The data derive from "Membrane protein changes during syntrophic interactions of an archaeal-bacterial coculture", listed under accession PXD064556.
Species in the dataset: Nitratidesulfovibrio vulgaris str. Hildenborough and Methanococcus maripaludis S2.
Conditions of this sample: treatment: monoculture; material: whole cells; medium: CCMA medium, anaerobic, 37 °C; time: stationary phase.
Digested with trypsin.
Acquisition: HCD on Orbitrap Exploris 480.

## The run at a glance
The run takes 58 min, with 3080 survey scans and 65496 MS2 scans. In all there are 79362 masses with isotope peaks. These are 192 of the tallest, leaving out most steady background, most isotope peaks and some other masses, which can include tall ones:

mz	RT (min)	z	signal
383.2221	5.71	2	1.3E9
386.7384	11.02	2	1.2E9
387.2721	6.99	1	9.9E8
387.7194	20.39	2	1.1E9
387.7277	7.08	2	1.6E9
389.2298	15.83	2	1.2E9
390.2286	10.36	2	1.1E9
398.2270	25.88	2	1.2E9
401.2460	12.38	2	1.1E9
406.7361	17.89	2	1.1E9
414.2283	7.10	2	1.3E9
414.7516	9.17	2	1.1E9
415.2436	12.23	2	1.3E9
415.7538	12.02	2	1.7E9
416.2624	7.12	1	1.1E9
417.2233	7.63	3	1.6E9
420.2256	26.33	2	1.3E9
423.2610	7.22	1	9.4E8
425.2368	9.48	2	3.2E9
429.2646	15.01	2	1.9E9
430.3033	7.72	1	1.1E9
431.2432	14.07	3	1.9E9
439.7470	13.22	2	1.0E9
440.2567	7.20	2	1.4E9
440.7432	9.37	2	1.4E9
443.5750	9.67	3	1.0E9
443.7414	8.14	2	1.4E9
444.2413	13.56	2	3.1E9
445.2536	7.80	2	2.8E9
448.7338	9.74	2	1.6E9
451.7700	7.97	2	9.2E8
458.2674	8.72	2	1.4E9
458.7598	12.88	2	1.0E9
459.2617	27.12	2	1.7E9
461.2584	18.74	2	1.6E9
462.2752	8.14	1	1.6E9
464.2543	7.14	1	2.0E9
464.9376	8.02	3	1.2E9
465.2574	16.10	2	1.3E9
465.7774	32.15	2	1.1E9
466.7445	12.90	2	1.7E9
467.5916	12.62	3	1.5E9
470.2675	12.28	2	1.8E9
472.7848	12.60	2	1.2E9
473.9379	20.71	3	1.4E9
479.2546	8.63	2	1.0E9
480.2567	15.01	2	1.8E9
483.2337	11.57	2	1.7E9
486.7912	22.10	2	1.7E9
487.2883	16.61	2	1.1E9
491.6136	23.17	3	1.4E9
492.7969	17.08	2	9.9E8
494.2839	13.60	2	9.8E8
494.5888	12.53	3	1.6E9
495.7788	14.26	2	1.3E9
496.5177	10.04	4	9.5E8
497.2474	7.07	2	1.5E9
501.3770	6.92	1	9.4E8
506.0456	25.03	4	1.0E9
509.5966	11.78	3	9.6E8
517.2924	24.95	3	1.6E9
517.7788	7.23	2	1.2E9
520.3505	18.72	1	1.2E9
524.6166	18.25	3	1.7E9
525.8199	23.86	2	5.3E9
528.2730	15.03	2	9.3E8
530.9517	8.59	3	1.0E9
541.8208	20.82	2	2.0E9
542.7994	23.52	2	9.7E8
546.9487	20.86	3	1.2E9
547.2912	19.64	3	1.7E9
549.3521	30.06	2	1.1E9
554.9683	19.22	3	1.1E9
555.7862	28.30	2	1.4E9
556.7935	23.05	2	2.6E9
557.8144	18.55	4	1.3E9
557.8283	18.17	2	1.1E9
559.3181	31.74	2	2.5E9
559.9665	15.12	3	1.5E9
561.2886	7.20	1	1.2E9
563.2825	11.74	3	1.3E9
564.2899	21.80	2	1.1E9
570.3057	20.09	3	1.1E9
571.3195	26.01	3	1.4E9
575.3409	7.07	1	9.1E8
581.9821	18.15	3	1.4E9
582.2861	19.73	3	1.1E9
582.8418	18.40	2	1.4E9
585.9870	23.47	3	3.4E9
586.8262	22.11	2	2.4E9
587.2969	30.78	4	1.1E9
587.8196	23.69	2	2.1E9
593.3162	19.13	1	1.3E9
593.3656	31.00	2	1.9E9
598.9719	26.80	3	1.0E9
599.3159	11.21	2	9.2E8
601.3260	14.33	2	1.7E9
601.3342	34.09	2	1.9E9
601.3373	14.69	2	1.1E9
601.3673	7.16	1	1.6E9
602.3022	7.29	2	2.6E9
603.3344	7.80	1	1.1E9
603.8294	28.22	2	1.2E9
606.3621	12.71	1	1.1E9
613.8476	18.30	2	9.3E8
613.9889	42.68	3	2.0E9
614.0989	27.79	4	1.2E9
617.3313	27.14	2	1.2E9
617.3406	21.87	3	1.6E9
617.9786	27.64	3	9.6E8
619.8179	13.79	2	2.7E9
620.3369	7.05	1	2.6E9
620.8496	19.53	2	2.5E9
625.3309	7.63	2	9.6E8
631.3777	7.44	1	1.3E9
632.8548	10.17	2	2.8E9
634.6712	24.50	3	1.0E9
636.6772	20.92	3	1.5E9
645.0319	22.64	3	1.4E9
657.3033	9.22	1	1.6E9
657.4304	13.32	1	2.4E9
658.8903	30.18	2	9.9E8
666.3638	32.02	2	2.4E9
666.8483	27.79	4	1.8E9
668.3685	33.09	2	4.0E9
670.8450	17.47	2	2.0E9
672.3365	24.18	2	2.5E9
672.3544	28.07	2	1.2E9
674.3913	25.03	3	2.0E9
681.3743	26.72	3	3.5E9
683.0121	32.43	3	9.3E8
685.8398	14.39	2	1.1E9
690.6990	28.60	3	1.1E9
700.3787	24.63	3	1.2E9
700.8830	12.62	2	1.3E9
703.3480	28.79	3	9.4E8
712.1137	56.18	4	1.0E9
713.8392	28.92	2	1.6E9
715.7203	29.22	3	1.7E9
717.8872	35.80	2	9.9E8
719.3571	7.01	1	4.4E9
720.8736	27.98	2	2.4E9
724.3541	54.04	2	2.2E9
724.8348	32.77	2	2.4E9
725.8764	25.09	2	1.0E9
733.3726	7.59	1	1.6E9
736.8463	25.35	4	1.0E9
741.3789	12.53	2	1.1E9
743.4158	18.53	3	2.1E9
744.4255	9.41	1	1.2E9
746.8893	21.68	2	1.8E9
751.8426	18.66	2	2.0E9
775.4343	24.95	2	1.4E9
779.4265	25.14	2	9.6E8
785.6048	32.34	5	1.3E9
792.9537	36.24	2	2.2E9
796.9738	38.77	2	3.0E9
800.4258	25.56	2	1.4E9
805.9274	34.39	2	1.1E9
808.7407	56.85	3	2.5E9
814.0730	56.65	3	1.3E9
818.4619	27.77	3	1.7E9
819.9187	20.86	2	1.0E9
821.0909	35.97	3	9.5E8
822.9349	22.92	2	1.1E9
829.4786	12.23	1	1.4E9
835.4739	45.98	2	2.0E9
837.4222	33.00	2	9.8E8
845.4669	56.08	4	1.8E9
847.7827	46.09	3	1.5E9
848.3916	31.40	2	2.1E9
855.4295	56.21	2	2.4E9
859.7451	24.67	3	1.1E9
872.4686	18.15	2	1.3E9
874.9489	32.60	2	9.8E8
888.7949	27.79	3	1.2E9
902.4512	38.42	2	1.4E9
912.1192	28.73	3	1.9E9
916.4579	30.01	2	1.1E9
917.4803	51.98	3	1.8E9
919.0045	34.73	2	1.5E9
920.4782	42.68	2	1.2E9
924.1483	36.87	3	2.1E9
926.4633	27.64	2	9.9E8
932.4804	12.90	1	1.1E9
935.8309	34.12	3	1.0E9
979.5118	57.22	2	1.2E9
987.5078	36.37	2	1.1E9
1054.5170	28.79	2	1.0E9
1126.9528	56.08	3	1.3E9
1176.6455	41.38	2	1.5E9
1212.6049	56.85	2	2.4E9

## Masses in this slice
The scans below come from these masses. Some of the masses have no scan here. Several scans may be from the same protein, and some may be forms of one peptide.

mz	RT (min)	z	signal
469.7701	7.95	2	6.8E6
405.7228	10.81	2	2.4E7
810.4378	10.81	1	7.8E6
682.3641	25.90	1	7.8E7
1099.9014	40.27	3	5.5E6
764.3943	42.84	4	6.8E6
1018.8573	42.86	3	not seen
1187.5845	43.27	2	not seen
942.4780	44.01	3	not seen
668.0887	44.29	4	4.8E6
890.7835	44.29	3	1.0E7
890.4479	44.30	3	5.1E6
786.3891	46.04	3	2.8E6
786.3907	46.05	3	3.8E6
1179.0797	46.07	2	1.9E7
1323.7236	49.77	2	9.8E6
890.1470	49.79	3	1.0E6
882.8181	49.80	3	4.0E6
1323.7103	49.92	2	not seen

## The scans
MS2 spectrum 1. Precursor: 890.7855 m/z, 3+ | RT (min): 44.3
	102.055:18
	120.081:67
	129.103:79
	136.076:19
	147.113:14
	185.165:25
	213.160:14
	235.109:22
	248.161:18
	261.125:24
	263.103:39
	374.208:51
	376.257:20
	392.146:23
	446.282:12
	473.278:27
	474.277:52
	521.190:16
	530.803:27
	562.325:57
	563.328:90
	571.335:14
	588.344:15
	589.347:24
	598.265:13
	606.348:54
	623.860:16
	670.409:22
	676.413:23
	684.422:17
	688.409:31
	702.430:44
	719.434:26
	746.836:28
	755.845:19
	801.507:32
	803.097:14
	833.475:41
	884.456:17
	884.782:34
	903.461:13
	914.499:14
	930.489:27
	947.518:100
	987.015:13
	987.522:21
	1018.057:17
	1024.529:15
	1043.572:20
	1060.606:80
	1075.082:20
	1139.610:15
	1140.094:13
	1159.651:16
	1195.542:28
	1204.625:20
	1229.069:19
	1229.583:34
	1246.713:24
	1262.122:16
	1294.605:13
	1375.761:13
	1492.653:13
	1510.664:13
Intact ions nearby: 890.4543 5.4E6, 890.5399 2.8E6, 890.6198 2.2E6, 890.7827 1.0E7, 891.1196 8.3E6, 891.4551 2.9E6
First choice: FDEENGFKLDVESVLNNITEKTK with an M+1 precursor (prob. 0.99)
Protein: Histidinol-phosphate aminotransferase (hisC, P61003)
Peaks accounted for: 147.113: y1, 248.161: y2, 376.257: y3, 606.348: y5, 719.434: y6, 833.475: y7, 947.518: y8, 1060.606: y9, 530.803: y9++, 1159.651: y10, 1246.713: y11, 623.860: y11++, 1375.761: y12, 1018.057: y18++, 1075.082: y19++, 1139.610: y20++, 263.103: b2, 392.146: b3, 521.190: b4, 1195.542: b10, 598.265: b10++, 1294.605: b11, 1510.664: b13, 755.845: b13++, 1262.122: b22++, 129.103: y1-H2O, 588.344: y5-H2O, 930.489: y8-NH3, 1043.572: y9-NH3, 571.335: y10-H2O++, 1492.653: b13-H2O, 746.836: b13-H2O++, 235.109: a2, 884.456: precursor-H2O+++, 884.782: precursor-NH3+++, 185.165: int. VL-CO, 213.160: int. VL, 102.055: immonium E, 120.081: immonium F, 589.347: y5-H2O 13C

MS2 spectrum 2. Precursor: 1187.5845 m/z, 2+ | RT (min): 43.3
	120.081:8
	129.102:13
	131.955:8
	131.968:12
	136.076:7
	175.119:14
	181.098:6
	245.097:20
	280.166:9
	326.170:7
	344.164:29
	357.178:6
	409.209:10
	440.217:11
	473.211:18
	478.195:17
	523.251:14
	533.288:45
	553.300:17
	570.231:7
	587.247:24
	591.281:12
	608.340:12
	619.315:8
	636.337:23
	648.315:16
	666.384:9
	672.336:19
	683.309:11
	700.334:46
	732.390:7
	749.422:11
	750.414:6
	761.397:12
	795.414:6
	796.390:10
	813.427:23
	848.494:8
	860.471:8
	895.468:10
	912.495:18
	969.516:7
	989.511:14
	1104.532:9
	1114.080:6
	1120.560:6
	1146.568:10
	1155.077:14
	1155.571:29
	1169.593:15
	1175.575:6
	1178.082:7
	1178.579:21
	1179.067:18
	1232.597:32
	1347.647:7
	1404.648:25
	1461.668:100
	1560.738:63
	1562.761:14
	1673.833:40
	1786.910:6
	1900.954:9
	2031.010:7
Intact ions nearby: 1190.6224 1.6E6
First choice: M(+15.99)PVENIIVGGDGADEVIDNIMR with an M+1 precursor (prob. 0.80) / MP(+15.99)VENIIVGGDGADEVIDNIMR with an M+1 precursor (prob. 0.20)
Positional isomers that this scan does not fully resolve.
Protein: Histidinol-phosphate aminotransferase (hisC, P61003)
Fragments explained for the leading candidate: 175.119: y1, 533.288: y4, 648.315: y5, 761.397: y6, 860.471: y7, 989.511: y8, 1104.532: y9, 1175.575: y10, 1232.597: y11, 1404.648: y13, 1461.668: y14, 1560.738: y15, 1673.833: y16, 1786.910: y17, 1900.954: y18, 245.097: b2, 344.164: b3, 473.211: b4, 587.247: b5, 700.334: b6, 813.427: b7, 912.495: b8, 969.516: b9, 181.098: b2-CH4SO, 280.166: b3-CH4SO, 409.209: b4-CH4SO, 523.251: b5-CH4SO, 570.231: b5-NH3, 636.337: b6-CH4SO, 683.309: b6-NH3, 749.422: b7-CH4SO, 795.414: b7-H2O, 796.390: b7-NH3, 848.494: b8-CH4SO, 895.468: b8-NH3, 672.336: a6, 1155.077: precursor-CH4SO++, 1178.082: precursor-H2O++, 1178.579: precursor-NH3++, 326.170: int. PVE, 357.178: int. ENI, 440.217: int. PVEN, 553.300: int. PVENI, 666.384: int. PVENII, 1155.571: precursor-CH4SO++ 13C

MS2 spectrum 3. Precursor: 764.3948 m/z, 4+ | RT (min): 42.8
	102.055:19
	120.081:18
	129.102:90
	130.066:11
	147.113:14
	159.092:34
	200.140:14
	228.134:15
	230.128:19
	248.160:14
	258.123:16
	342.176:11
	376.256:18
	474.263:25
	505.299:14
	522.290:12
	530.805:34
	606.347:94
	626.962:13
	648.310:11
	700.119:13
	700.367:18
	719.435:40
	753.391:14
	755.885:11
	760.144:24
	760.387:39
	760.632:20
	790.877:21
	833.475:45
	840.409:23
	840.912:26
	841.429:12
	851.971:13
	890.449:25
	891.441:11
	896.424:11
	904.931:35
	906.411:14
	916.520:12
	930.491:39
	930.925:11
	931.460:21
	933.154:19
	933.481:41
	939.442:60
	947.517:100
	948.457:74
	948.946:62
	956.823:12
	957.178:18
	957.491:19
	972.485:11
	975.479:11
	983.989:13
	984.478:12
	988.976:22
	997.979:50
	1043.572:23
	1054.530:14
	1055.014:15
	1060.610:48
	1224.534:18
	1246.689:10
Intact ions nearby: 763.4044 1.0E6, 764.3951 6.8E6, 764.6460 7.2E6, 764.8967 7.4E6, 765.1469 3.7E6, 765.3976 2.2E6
First choice: WAKFDEENGFKLDVESVLNNITEKTK (prob. 0.99)
Protein: Histidinol-phosphate aminotransferase (hisC, P61003)
Peaks accounted for: 147.113: y1, 248.160: y2, 376.256: y3, 505.299: y4, 606.347: y5, 719.435: y6, 833.475: y7, 947.517: y8, 474.263: y8++, 1060.610: y9, 530.805: y9++, 1246.689: y11, 851.971: y15++, 841.429: y22+++, 890.449: y23+++, 933.154: y24+++, 956.823: y25+++, 258.123: b2, 648.310: b5, 906.411: b7, 1224.534: b10, 790.877: b13++, 840.409: b14++, 904.931: b15++, 948.457: b16++, 997.979: b17++, 1054.530: b18++, 129.102: y1-H2O, 930.491: y8-NH3, 1043.572: y9-NH3, 522.290: y9-NH3++, 896.424: b15-NH3++, 939.442: b16-H2O++, 988.976: b17-H2O++, 230.128: a2, 760.144: precursor-NH3++++, 200.140: int. AK, 228.134: int. LN, 342.176: int. LNN, 102.055: immonium E, 120.081: immonium F, 159.092: immonium W, 840.912: b14++ 13C, 933.481: y24+++ 13C

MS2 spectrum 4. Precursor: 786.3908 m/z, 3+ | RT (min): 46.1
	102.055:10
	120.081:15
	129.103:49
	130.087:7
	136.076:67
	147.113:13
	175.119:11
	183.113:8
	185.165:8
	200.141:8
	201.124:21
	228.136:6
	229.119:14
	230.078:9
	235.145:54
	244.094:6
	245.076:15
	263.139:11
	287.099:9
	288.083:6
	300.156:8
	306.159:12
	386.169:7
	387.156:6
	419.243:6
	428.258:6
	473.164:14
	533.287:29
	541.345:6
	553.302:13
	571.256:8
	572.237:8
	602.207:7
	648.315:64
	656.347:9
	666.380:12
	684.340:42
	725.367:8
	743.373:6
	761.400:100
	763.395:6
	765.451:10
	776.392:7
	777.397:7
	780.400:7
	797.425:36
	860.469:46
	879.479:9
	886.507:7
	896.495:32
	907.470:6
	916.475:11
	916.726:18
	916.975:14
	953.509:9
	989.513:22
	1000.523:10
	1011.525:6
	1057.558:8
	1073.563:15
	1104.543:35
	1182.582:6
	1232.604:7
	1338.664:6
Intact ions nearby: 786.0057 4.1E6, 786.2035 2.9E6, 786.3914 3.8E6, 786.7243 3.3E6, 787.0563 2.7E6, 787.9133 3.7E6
First choice: MPVENIIVGGDGADEVIDNIMR (prob. 0.99)
Protein: Histidinol-phosphate aminotransferase (hisC, P61003)
Peaks accounted for: 175.119: y1, 306.159: y2, 419.243: y3, 533.287: y4, 648.315: y5, 761.400: y6, 860.469: y7, 989.513: y8, 1104.543: y9, 1232.604: y11, 571.256: b5, 684.340: b6, 797.425: b7, 896.495: b8, 953.509: b9, 1182.582: b12, 780.400: b7-NH3, 656.347: a6, 200.141: int. NI-CO, 201.124: int. VE-CO, 228.136: int. NI, 229.119: int. VE, 230.078: int. DN, 244.094: int. EN, 245.076: int. DE, 287.099: int. GGDG, 553.302: int. PVENI, 666.380: int. PVENII, 102.055: immonium E

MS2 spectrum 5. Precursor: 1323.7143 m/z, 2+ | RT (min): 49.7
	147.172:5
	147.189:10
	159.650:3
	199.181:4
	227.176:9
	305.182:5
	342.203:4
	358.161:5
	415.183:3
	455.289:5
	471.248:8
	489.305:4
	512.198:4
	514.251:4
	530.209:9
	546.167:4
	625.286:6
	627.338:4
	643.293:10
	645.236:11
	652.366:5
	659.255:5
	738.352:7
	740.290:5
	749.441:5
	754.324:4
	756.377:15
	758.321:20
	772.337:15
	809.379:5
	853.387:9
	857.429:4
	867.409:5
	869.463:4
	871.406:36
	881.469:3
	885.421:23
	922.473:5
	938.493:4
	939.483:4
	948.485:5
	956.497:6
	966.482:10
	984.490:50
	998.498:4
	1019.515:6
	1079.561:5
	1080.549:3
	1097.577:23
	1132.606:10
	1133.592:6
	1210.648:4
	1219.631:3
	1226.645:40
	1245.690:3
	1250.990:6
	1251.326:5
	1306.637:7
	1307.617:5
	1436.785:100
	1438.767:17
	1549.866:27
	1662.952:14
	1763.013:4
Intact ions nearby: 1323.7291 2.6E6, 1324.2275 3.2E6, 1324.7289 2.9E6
First choice: ILIDEGDEVIIPIPTFTQYAISAK (prob. 0.90)
Protein: Histidinol-phosphate aminotransferase (hisC, P61003)
Peaks accounted for: 305.182: y3, 489.305: y5, 652.366: y6, 881.469: y8, 1226.645: y11, 1436.785: y13, 1549.866: y14, 1662.952: y15, 227.176: b2, 455.289: b4, 756.377: b7, 885.421: b8, 984.490: b9, 1097.577: b10, 1210.648: b11, 867.409: b8-H2O, 966.482: b9-H2O, 1079.561: b10-H2O, 199.181: a2, 857.429: a8, 956.497: a9, 342.203: int. LID, 358.161: int. IDE, 415.183: int. IDEG, 471.248: int. LIDE, 738.352: int. PTFTQY

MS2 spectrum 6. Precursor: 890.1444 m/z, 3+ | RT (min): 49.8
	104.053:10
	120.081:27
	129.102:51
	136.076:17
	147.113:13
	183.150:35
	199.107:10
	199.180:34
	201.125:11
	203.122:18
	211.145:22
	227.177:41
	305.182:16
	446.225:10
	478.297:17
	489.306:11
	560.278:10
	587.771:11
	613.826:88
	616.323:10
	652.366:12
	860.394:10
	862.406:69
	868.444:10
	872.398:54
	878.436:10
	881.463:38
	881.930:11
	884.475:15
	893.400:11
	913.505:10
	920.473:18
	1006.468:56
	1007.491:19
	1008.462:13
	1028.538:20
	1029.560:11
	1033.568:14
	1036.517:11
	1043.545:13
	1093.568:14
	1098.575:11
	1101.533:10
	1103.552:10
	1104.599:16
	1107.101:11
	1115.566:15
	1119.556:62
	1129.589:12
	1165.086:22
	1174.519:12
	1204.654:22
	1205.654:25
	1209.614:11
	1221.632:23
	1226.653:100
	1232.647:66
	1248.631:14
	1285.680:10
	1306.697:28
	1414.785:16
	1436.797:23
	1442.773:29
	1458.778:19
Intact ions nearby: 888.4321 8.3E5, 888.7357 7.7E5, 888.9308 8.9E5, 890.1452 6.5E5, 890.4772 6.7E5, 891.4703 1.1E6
Against scan 5, this peptide measures about 22.00 Da heavier. Recurring here: scan 5's b2, y3, y5, y6, y8, y11 and y13. Moved by the same mass: scan 5's b9 to 1006.468, b10 to 1119.556, b11 to 1232.647.
First choice: ILIDEGDEVIIPIPTFTQYAISAK with a sodium ion in place of a proton (+21.982 Da); the site is not settled (prob. 0.90)
Protein: Histidinol-phosphate aminotransferase (hisC, P61003)
Peaks accounted for: 147.113: y1, 305.182: y3, 489.306: y5, 652.366: y6, 881.463: y8, 1028.538: y9, 1129.589: y10, 1226.653: y11, 613.826: y11++, 1436.797: y13, 1165.086: y21++, 1221.632: y22++, 227.177: b2, 1006.468: b9, 1119.556: b10, 1232.647: b11, 1442.773: b13, 129.102: y1-H2O, 201.125: y2-NH3, 1209.614: y11-NH3, 1101.533: b10-H2O, 199.180: a2, 1204.654: a11, 1414.785: a13, 884.475: precursor-NH3+++, 183.150: int. IP-CO, 199.107: int. PT, 211.145: int. IP, 120.081: immonium F, 136.076: immonium Y, 1205.654: a11 13C

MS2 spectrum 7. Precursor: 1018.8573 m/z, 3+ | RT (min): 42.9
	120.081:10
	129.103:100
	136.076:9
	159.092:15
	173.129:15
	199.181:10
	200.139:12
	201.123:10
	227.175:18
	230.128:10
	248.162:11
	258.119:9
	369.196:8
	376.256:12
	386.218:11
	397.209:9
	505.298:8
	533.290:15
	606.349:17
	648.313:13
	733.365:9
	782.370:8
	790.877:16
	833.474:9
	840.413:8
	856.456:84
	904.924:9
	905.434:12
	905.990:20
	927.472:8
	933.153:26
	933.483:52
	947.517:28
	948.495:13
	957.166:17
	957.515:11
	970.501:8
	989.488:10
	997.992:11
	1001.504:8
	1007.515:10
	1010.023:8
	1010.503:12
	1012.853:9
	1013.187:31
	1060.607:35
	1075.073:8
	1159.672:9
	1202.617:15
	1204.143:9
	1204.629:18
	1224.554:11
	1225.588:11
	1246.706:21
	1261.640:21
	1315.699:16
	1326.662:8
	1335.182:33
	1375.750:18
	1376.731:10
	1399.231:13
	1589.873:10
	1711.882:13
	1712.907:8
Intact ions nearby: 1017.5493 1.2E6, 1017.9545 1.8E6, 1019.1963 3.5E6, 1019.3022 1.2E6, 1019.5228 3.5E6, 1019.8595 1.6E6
Same neutral mass as scan 3, in a different charge state and at about the same time. The peaks in common include scan 3's y3, y4, y5, y7, y8, y9, y11 and y24+++.
First choice: WAKFDEENGFKLDVESVLNNITEKTK (prob. 0.99)
Protein: Histidinol-phosphate aminotransferase (hisC, P61003)
Peaks accounted for: 248.162: y2, 376.256: y3, 505.298: y4, 606.349: y5, 833.474: y7, 947.517: y8, 1060.607: y9, 1159.672: y10, 1246.706: y11, 1375.750: y12, 1075.073: y19++, 1204.143: y21++, 1261.640: y22++, 1335.182: y23++, 1399.231: y24++, 933.153: y24+++, 258.119: b2, 386.218: b3, 533.290: b4, 648.313: b5, 1224.554: b10, 733.365: b12++, 790.877: b13++, 840.413: b14++, 904.924: b15++, 997.992: b17++, 129.103: y1-H2O, 1326.662: y23-NH3++, 369.196: b3-NH3, 782.370: b13-NH3++, 230.128: a2, 1012.853: precursor-H2O+++, 1013.187: precursor-NH3+++, 200.139: int. AK, 120.081: immonium F, 159.092: immonium W, 933.483: y24+++ 13C

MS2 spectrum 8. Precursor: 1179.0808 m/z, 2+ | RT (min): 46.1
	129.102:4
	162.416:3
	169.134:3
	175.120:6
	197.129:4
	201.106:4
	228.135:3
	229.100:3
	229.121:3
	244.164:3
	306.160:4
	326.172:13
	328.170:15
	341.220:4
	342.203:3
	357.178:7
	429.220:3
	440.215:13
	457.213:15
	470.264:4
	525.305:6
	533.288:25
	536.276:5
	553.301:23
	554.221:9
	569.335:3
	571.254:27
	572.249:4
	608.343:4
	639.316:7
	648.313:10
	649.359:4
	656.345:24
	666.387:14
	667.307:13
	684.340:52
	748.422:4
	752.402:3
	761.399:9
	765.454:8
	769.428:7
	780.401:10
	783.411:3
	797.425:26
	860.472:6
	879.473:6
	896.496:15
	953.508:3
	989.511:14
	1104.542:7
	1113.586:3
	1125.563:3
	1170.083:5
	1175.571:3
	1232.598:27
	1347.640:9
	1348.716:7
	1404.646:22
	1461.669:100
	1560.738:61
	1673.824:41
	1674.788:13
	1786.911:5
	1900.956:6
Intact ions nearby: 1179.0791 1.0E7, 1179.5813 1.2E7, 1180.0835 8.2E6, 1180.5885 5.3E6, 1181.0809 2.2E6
The same neutral mass as scan 4, in a different charge state and at about the same time. The peaks in common include scan 4's y2, y4, y5, y6, y7, y8, y9 and y11.
First choice: MPVENIIVGGDGADEVIDNIMR (prob. 0.99)
Protein: Histidinol-phosphate aminotransferase (hisC, P61003)
Peaks accounted for: 175.120: y1, 306.160: y2, 533.288: y4, 648.313: y5, 761.399: y6, 860.472: y7, 989.511: y8, 1104.542: y9, 1175.571: y10, 1232.598: y11, 1404.646: y13, 1461.669: y14, 1560.738: y15, 1673.824: y16, 1786.911: y17, 1900.956: y18, 229.100: b2, 328.170: b3, 457.213: b4, 571.254: b5, 684.340: b6, 797.425: b7, 896.496: b8, 953.508: b9, 1125.563: b11, 667.307: b6-NH3, 780.401: b7-NH3, 879.473: b8-NH3, 201.106: a2, 429.220: a4, 656.345: a6, 769.428: a7, 1170.083: precursor-H2O++, 169.134: int. PV-CO, 197.129: int. PV, 228.135: int. NI, 229.121: int. VE, 326.172: int. PVE, 341.220: int. NII, 342.203: int. EVI, 357.178: int. ENI, 440.215: int. PVEN, 470.264: int. ENII, 553.301: int. PVENI, 666.387: int. PVENII

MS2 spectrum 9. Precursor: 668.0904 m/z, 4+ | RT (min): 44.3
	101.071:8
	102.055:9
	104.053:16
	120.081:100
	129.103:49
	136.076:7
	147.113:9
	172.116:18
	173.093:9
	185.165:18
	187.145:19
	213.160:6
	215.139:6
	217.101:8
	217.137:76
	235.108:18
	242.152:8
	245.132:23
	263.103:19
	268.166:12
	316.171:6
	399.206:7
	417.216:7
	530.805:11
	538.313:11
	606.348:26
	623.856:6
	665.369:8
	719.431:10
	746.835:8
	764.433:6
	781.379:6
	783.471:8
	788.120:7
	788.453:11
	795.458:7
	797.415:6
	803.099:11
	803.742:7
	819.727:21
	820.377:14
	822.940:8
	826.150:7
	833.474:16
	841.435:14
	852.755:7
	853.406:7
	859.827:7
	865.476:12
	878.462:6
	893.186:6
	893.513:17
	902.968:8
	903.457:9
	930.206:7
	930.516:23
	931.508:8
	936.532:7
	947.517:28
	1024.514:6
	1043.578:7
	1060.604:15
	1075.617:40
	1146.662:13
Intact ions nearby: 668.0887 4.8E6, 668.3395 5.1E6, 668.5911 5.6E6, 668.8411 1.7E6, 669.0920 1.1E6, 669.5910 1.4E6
Compared with scan 7, the neutral mass is about 385.22 Da lighter. Recurring here: scan 7's y5, y7, y8 and y9. Moved by the same mass: that scan's b5 to 263.103 (b2 here).
First choice: FDEENGFKLDVESVLNNITEKTK (prob. 0.90)
Protein: Histidinol-phosphate aminotransferase (hisC, P61003)
Peaks accounted for: 147.113: y1, 606.348: y5, 719.431: y6, 833.474: y7, 947.517: y8, 1060.604: y9, 530.805: y9++, 623.856: y11++, 841.435: y22+++, 263.103: b2, 129.103: y1-H2O, 1043.578: y9-NH3, 746.835: b13-H2O++, 853.406: b15-NH3++, 235.108: a2, 102.055: immonium E, 120.081: immonium F
Probable co-eluting peptide: MIATIQTTLGTIKIELFADKAPITVENFKK/5 at m/z 667.78, with 245.132: b2, 316.171: b3, 417.216: b4, 764.433: y6, 865.476: y7, 1075.617: y9, 1146.662: y10

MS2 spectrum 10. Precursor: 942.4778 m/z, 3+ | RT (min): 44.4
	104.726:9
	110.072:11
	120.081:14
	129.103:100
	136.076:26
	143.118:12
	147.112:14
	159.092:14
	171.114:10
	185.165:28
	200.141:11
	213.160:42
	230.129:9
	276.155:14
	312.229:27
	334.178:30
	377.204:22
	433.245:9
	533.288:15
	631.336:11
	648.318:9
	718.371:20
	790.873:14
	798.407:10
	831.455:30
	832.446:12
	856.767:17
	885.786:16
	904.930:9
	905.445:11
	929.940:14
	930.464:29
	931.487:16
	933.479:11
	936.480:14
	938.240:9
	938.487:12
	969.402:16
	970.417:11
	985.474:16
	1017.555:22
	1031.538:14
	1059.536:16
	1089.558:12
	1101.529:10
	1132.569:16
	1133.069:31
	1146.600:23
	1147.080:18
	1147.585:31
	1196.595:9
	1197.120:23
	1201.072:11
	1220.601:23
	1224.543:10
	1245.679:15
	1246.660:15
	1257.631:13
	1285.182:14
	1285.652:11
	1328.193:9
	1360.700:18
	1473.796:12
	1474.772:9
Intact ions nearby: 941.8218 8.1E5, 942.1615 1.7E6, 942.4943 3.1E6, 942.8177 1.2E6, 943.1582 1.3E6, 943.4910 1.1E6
Against scan 7, this peptide measures about 229.14 Da lighter. The peaks in common include that scan's b4, b5, b10, b13++ and b15++. Moved by the same mass: scan 7's y3 to 147.112 (y1 here), y4 to 276.155 (y2 here), y5 to 377.204 (y3 here), y8 to 718.371 (y6 here), y9 to 831.455 (y7 here).
First choice: WAKFDEENGFKLDVESVLNNITEK (prob. 0.99)
Protein: Histidinol-phosphate aminotransferase (hisC, P61003)
Peaks accounted for: 147.112: y1, 276.155: y2, 377.204: y3, 718.371: y6, 831.455: y7, 1017.555: y9, 1146.600: y10, 1245.679: y11, 1360.700: y12, 1473.796: y13, 1089.558: y19++, 1147.080: y20++, 1220.601: y21++, 856.767: y22+++, 533.288: b4, 648.318: b5, 1224.543: b10, 790.873: b13++, 904.930: b15++, 129.103: y1-H2O, 230.129: a2, 936.480: precursor-H2O+++, 120.081: immonium F, 159.092: immonium W, 1147.585: y20++ 13C

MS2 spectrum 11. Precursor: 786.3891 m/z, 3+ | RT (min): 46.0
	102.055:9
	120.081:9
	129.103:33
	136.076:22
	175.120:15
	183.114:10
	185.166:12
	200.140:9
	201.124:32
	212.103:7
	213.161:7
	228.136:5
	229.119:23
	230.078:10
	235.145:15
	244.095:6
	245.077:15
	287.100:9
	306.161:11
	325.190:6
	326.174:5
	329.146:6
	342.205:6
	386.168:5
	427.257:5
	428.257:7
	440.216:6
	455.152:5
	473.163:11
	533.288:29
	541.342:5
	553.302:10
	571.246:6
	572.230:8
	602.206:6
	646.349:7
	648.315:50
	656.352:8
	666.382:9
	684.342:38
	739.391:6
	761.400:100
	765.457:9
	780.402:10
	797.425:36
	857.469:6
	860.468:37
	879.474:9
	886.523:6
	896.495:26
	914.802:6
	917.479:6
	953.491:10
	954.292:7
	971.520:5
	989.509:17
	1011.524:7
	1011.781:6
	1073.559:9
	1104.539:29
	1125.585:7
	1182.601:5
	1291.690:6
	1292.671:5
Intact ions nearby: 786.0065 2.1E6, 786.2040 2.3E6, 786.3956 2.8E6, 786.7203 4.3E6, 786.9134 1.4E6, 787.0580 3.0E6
The same neutral mass as scan 8, in a different charge state and at about the same time. The peaks in common include that scan's y1, y2, y4, y5, y6, y7, y8 and y9.
First choice: MPVENIIVGGDGADEVIDNIMR (prob. 0.99)
Protein: Histidinol-phosphate aminotransferase (hisC, P61003)
Peaks accounted for: 175.120: y1, 306.161: y2, 533.288: y4, 648.315: y5, 761.400: y6, 860.468: y7, 989.509: y8, 1104.539: y9, 684.342: b6, 797.425: b7, 896.495: b8, 780.402: b7-NH3, 879.474: b8-NH3, 185.166: int. IV-CO, 200.140: int. NI-CO, 201.124: int. VE-CO, 213.161: int. IV, 228.136: int. NI, 229.119: int. VE, 230.078: int. DN, 244.095: int. EN, 245.077: int. DE, 287.100: int. GGDG, 326.174: int. PVE, 329.146: int. VGGD, 342.205: int. EVI, 440.216: int. PVEN, 553.302: int. PVENI, 666.382: int. PVENII, 102.055: immonium E

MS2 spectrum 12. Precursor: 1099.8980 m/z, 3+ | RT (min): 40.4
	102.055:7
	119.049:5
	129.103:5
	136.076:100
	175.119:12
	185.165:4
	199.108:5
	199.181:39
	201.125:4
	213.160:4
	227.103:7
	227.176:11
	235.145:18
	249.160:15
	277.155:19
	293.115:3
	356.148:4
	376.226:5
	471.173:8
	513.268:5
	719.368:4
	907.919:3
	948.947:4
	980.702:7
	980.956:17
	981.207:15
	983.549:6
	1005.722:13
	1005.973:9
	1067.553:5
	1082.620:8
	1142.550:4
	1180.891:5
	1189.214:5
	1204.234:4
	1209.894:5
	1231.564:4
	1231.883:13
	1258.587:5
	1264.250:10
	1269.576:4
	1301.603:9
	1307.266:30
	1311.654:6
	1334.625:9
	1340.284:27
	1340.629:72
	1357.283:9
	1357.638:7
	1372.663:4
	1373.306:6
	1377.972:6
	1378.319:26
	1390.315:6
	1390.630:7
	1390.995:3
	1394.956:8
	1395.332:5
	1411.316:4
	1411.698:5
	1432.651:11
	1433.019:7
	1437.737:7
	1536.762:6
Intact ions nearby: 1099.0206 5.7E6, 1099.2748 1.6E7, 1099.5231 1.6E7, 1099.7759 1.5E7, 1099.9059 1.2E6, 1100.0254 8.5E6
First choice: LLNEVSNLHQYPQPINPELMDEISKFTK (prob. 0.30) / LINEVSNLHQYPQPINPELMDEISKFTK (prob. 0.30)
These differ only by I and L, which have the same mass.
Protein: Histidinol-phosphate aminotransferase (hisC, P61003), if the peptide is right
Fragments explained for the leading candidate: 1437.737: y12, 719.368: y12++, 227.176: b2, 1311.654: b11, 1536.762: b13, 129.103: y1-H2O, 199.181: a2, 102.055: immonium E, 136.076: immonium Y

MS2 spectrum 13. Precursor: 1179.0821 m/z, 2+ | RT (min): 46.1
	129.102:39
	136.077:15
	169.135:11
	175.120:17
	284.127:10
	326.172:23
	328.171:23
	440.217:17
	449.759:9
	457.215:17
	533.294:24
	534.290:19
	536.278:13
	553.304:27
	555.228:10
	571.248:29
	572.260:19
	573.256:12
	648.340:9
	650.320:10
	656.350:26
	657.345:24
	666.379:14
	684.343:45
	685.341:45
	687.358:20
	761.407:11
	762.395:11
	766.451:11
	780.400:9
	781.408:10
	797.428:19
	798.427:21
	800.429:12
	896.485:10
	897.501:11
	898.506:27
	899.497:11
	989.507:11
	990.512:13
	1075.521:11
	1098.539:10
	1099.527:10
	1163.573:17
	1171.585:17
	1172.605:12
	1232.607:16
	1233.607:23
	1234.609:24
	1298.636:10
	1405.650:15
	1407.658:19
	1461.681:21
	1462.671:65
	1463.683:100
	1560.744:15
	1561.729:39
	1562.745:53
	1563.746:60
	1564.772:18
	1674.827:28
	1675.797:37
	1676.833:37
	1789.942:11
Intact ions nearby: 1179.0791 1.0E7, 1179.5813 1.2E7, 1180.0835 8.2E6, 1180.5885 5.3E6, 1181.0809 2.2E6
The same neutral mass as scan 4, in a different charge state and at about the same time. Shared peaks include that scan's b6, b7, b8, y1, y4, y6, y8 and y11.
First choice: MPVENIIVGGDGADEVIDNIMR (prob. 0.99)
Protein: Histidinol-phosphate aminotransferase (hisC, P61003)
Peaks accounted for: 175.120: y1, 533.294: y4, 761.407: y6, 989.507: y8, 1232.607: y11, 1461.681: y14, 1560.744: y15, 328.171: b3, 457.215: b4, 571.248: b5, 684.343: b6, 797.428: b7, 896.485: b8, 780.400: b7-NH3, 656.350: a6, 1233.607: y11 13C, 1234.609: y11 13C2

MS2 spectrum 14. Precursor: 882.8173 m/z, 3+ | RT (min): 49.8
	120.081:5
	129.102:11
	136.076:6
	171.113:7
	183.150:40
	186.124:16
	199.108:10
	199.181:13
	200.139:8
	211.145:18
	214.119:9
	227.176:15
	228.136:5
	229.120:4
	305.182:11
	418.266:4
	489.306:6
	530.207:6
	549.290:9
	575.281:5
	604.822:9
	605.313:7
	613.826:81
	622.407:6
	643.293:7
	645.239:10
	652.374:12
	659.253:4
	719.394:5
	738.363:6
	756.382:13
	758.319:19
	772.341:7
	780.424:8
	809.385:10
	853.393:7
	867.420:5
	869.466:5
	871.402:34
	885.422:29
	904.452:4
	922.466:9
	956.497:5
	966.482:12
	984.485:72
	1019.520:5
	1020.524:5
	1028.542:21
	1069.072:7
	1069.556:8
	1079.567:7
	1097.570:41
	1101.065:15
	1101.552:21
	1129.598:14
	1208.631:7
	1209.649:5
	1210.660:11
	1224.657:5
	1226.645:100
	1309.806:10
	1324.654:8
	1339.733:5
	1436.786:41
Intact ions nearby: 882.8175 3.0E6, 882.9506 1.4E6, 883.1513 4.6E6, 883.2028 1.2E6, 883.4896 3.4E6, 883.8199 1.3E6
Same neutral mass as scan 5, in a different charge state and at about the same time. Shared peaks include that scan's b9, b10, b11, y3, y5, y6, y11 and y13.
First choice: ILIDEGDEVIIPIPTFTQYAISAK (prob. 0.99)
Protein: Histidinol-phosphate aminotransferase (hisC, P61003)
Peaks accounted for: 305.182: y3, 418.266: y4, 489.306: y5, 652.374: y6, 780.424: y7, 1028.542: y9, 1129.598: y10, 1226.645: y11, 613.826: y11++, 1339.733: y12, 1436.786: y13, 227.176: b2, 756.382: b7, 885.422: b8, 984.485: b9, 1097.570: b10, 1210.660: b11, 129.102: y1-H2O, 200.139: y2-H2O, 1208.631: y11-H2O, 604.822: y11-H2O++, 605.313: y11-NH3++, 738.363: b7-H2O, 867.420: b8-H2O, 966.482: b9-H2O, 1079.567: b10-H2O, 199.181: a2, 956.497: a9, 171.113: int. PT-CO, 183.150: int. IP-CO, 199.108: int. PT, 211.145: int. IP, 229.120: int. ID, 575.281: int. PTFTQ, 120.081: immonium F, 136.076: immonium Y

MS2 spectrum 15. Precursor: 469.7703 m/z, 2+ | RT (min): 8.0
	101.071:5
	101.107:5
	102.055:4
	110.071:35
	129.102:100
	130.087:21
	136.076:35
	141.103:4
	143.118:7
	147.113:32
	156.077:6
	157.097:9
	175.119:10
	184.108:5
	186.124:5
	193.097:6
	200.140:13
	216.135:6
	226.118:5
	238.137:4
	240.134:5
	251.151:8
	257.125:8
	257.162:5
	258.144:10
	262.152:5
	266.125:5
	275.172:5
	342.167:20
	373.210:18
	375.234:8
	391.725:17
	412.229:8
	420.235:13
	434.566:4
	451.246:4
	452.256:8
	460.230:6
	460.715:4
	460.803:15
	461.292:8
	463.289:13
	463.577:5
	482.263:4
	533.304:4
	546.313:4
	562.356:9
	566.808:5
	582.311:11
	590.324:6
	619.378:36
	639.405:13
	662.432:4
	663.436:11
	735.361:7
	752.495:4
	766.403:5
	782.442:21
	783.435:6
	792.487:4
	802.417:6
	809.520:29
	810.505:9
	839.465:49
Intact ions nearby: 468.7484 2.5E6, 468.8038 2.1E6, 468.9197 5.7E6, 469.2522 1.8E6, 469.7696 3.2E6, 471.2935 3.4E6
First choice: VGYGVTSKK (prob. 0.99)
Protein: Histidinol-phosphate aminotransferase (hisC, P61003)
Peaks accounted for: 147.113: y1, 463.289: y4, 562.356: y5, 619.378: y6, 782.442: y7, 391.725: y7++, 839.465: y8, 420.235: y8++, 157.097: b2, 130.087: y1-NH3, 129.102: a2, 216.135: int. SK, 240.134: int. GVT-H2O, 258.144: int. GVT, 101.107: immonium K, 136.076: immonium Y

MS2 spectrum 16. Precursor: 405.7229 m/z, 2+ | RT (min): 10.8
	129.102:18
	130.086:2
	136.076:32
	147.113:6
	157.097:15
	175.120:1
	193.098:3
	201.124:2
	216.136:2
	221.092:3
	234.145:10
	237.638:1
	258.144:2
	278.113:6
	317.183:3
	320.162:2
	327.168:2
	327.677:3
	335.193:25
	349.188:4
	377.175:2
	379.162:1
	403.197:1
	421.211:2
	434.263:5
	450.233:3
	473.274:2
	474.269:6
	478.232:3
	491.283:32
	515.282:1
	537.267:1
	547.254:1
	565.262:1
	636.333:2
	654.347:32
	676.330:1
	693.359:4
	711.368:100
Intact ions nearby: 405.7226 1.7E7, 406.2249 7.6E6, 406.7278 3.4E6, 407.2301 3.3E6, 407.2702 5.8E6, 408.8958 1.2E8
Relative to scan 15, the neutral mass is about 128.09 Da lighter. Shared peaks include scan 15's b2 and y1. Shifted by that mass, divided by the ion's charge: that scan's y4 to 335.193 (y3 here), y5 to 434.263 (y4 here), y6 to 491.283 (y5 here), y7 to 654.347 (y6 here), y7++ to 327.677 (y6++ here).
First choice: VGYGVTSK (prob. 0.99)
Protein: Histidinol-phosphate aminotransferase (hisC, P61003)
Peaks accounted for: 147.113: y1, 234.145: y2, 335.193: y3, 434.263: y4, 491.283: y5, 654.347: y6, 327.677: y6++, 711.368: y7, 157.097: b2, 320.162: b3, 130.086: y1-NH3, 216.136: y2-H2O, 317.183: y3-H2O, 473.274: y5-H2O, 636.333: y6-H2O, 693.359: y7-H2O, 129.102: a2, 193.098: int. GY-CO, 201.124: int. VT, 221.092: int. GY, 258.144: int. GVT, 278.113: int. GYG, 421.211: int. YGVT, 136.076: immonium Y

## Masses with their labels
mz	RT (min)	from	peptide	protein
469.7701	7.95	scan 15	VGYGVTSKK	hisC
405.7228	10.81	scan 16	VGYGVTSK	hisC
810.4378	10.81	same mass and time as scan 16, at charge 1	VGYGVTSK	hisC
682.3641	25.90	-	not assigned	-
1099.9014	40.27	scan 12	LLNEVSNLHQYPQPINPELMDEISKFTK (only a guess)	hisC, if the peptide is right
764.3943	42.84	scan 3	WAKFDEENGFKLDVESVLNNITEKTK	hisC
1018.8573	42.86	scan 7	WAKFDEENGFKLDVESVLNNITEKTK	hisC
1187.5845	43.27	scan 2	M(+15.99)PVENIIVGGDGADEVIDNIMR with an M+1 precursor (site uncertain)	hisC
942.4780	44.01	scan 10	WAKFDEENGFKLDVESVLNNITEK	hisC
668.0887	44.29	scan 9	FDEENGFKLDVESVLNNITEKTK	hisC
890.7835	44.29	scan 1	FDEENGFKLDVESVLNNITEKTK with an M+1 precursor	hisC
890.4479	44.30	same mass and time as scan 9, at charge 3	FDEENGFKLDVESVLNNITEKTK	hisC
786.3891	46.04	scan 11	MPVENIIVGGDGADEVIDNIMR	hisC
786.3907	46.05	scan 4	MPVENIIVGGDGADEVIDNIMR	hisC
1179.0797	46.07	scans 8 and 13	MPVENIIVGGDGADEVIDNIMR	hisC
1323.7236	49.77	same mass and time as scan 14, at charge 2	ILIDEGDEVIIPIPTFTQYAISAK	hisC
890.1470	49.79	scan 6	ILIDEGDEVIIPIPTFTQYAISAK + a sodium ion in place of a proton (+21.982 Da) (site open)	hisC
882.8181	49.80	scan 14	ILIDEGDEVIIPIPTFTQYAISAK	hisC
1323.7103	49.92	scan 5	ILIDEGDEVIIPIPTFTQYAISAK	hisC

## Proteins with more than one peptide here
- Scans 1, 2, 3, 4, 5, 6, 7, 8, 9, 10, 11, 13, 14, 15 and 16: 7 peptides of Histidinol-phosphate aminotransferase (hisC, P61003). These scans cover residues 85-130, 138-163 and 237-245 of its 371 residues. Scan 12 may belong here too.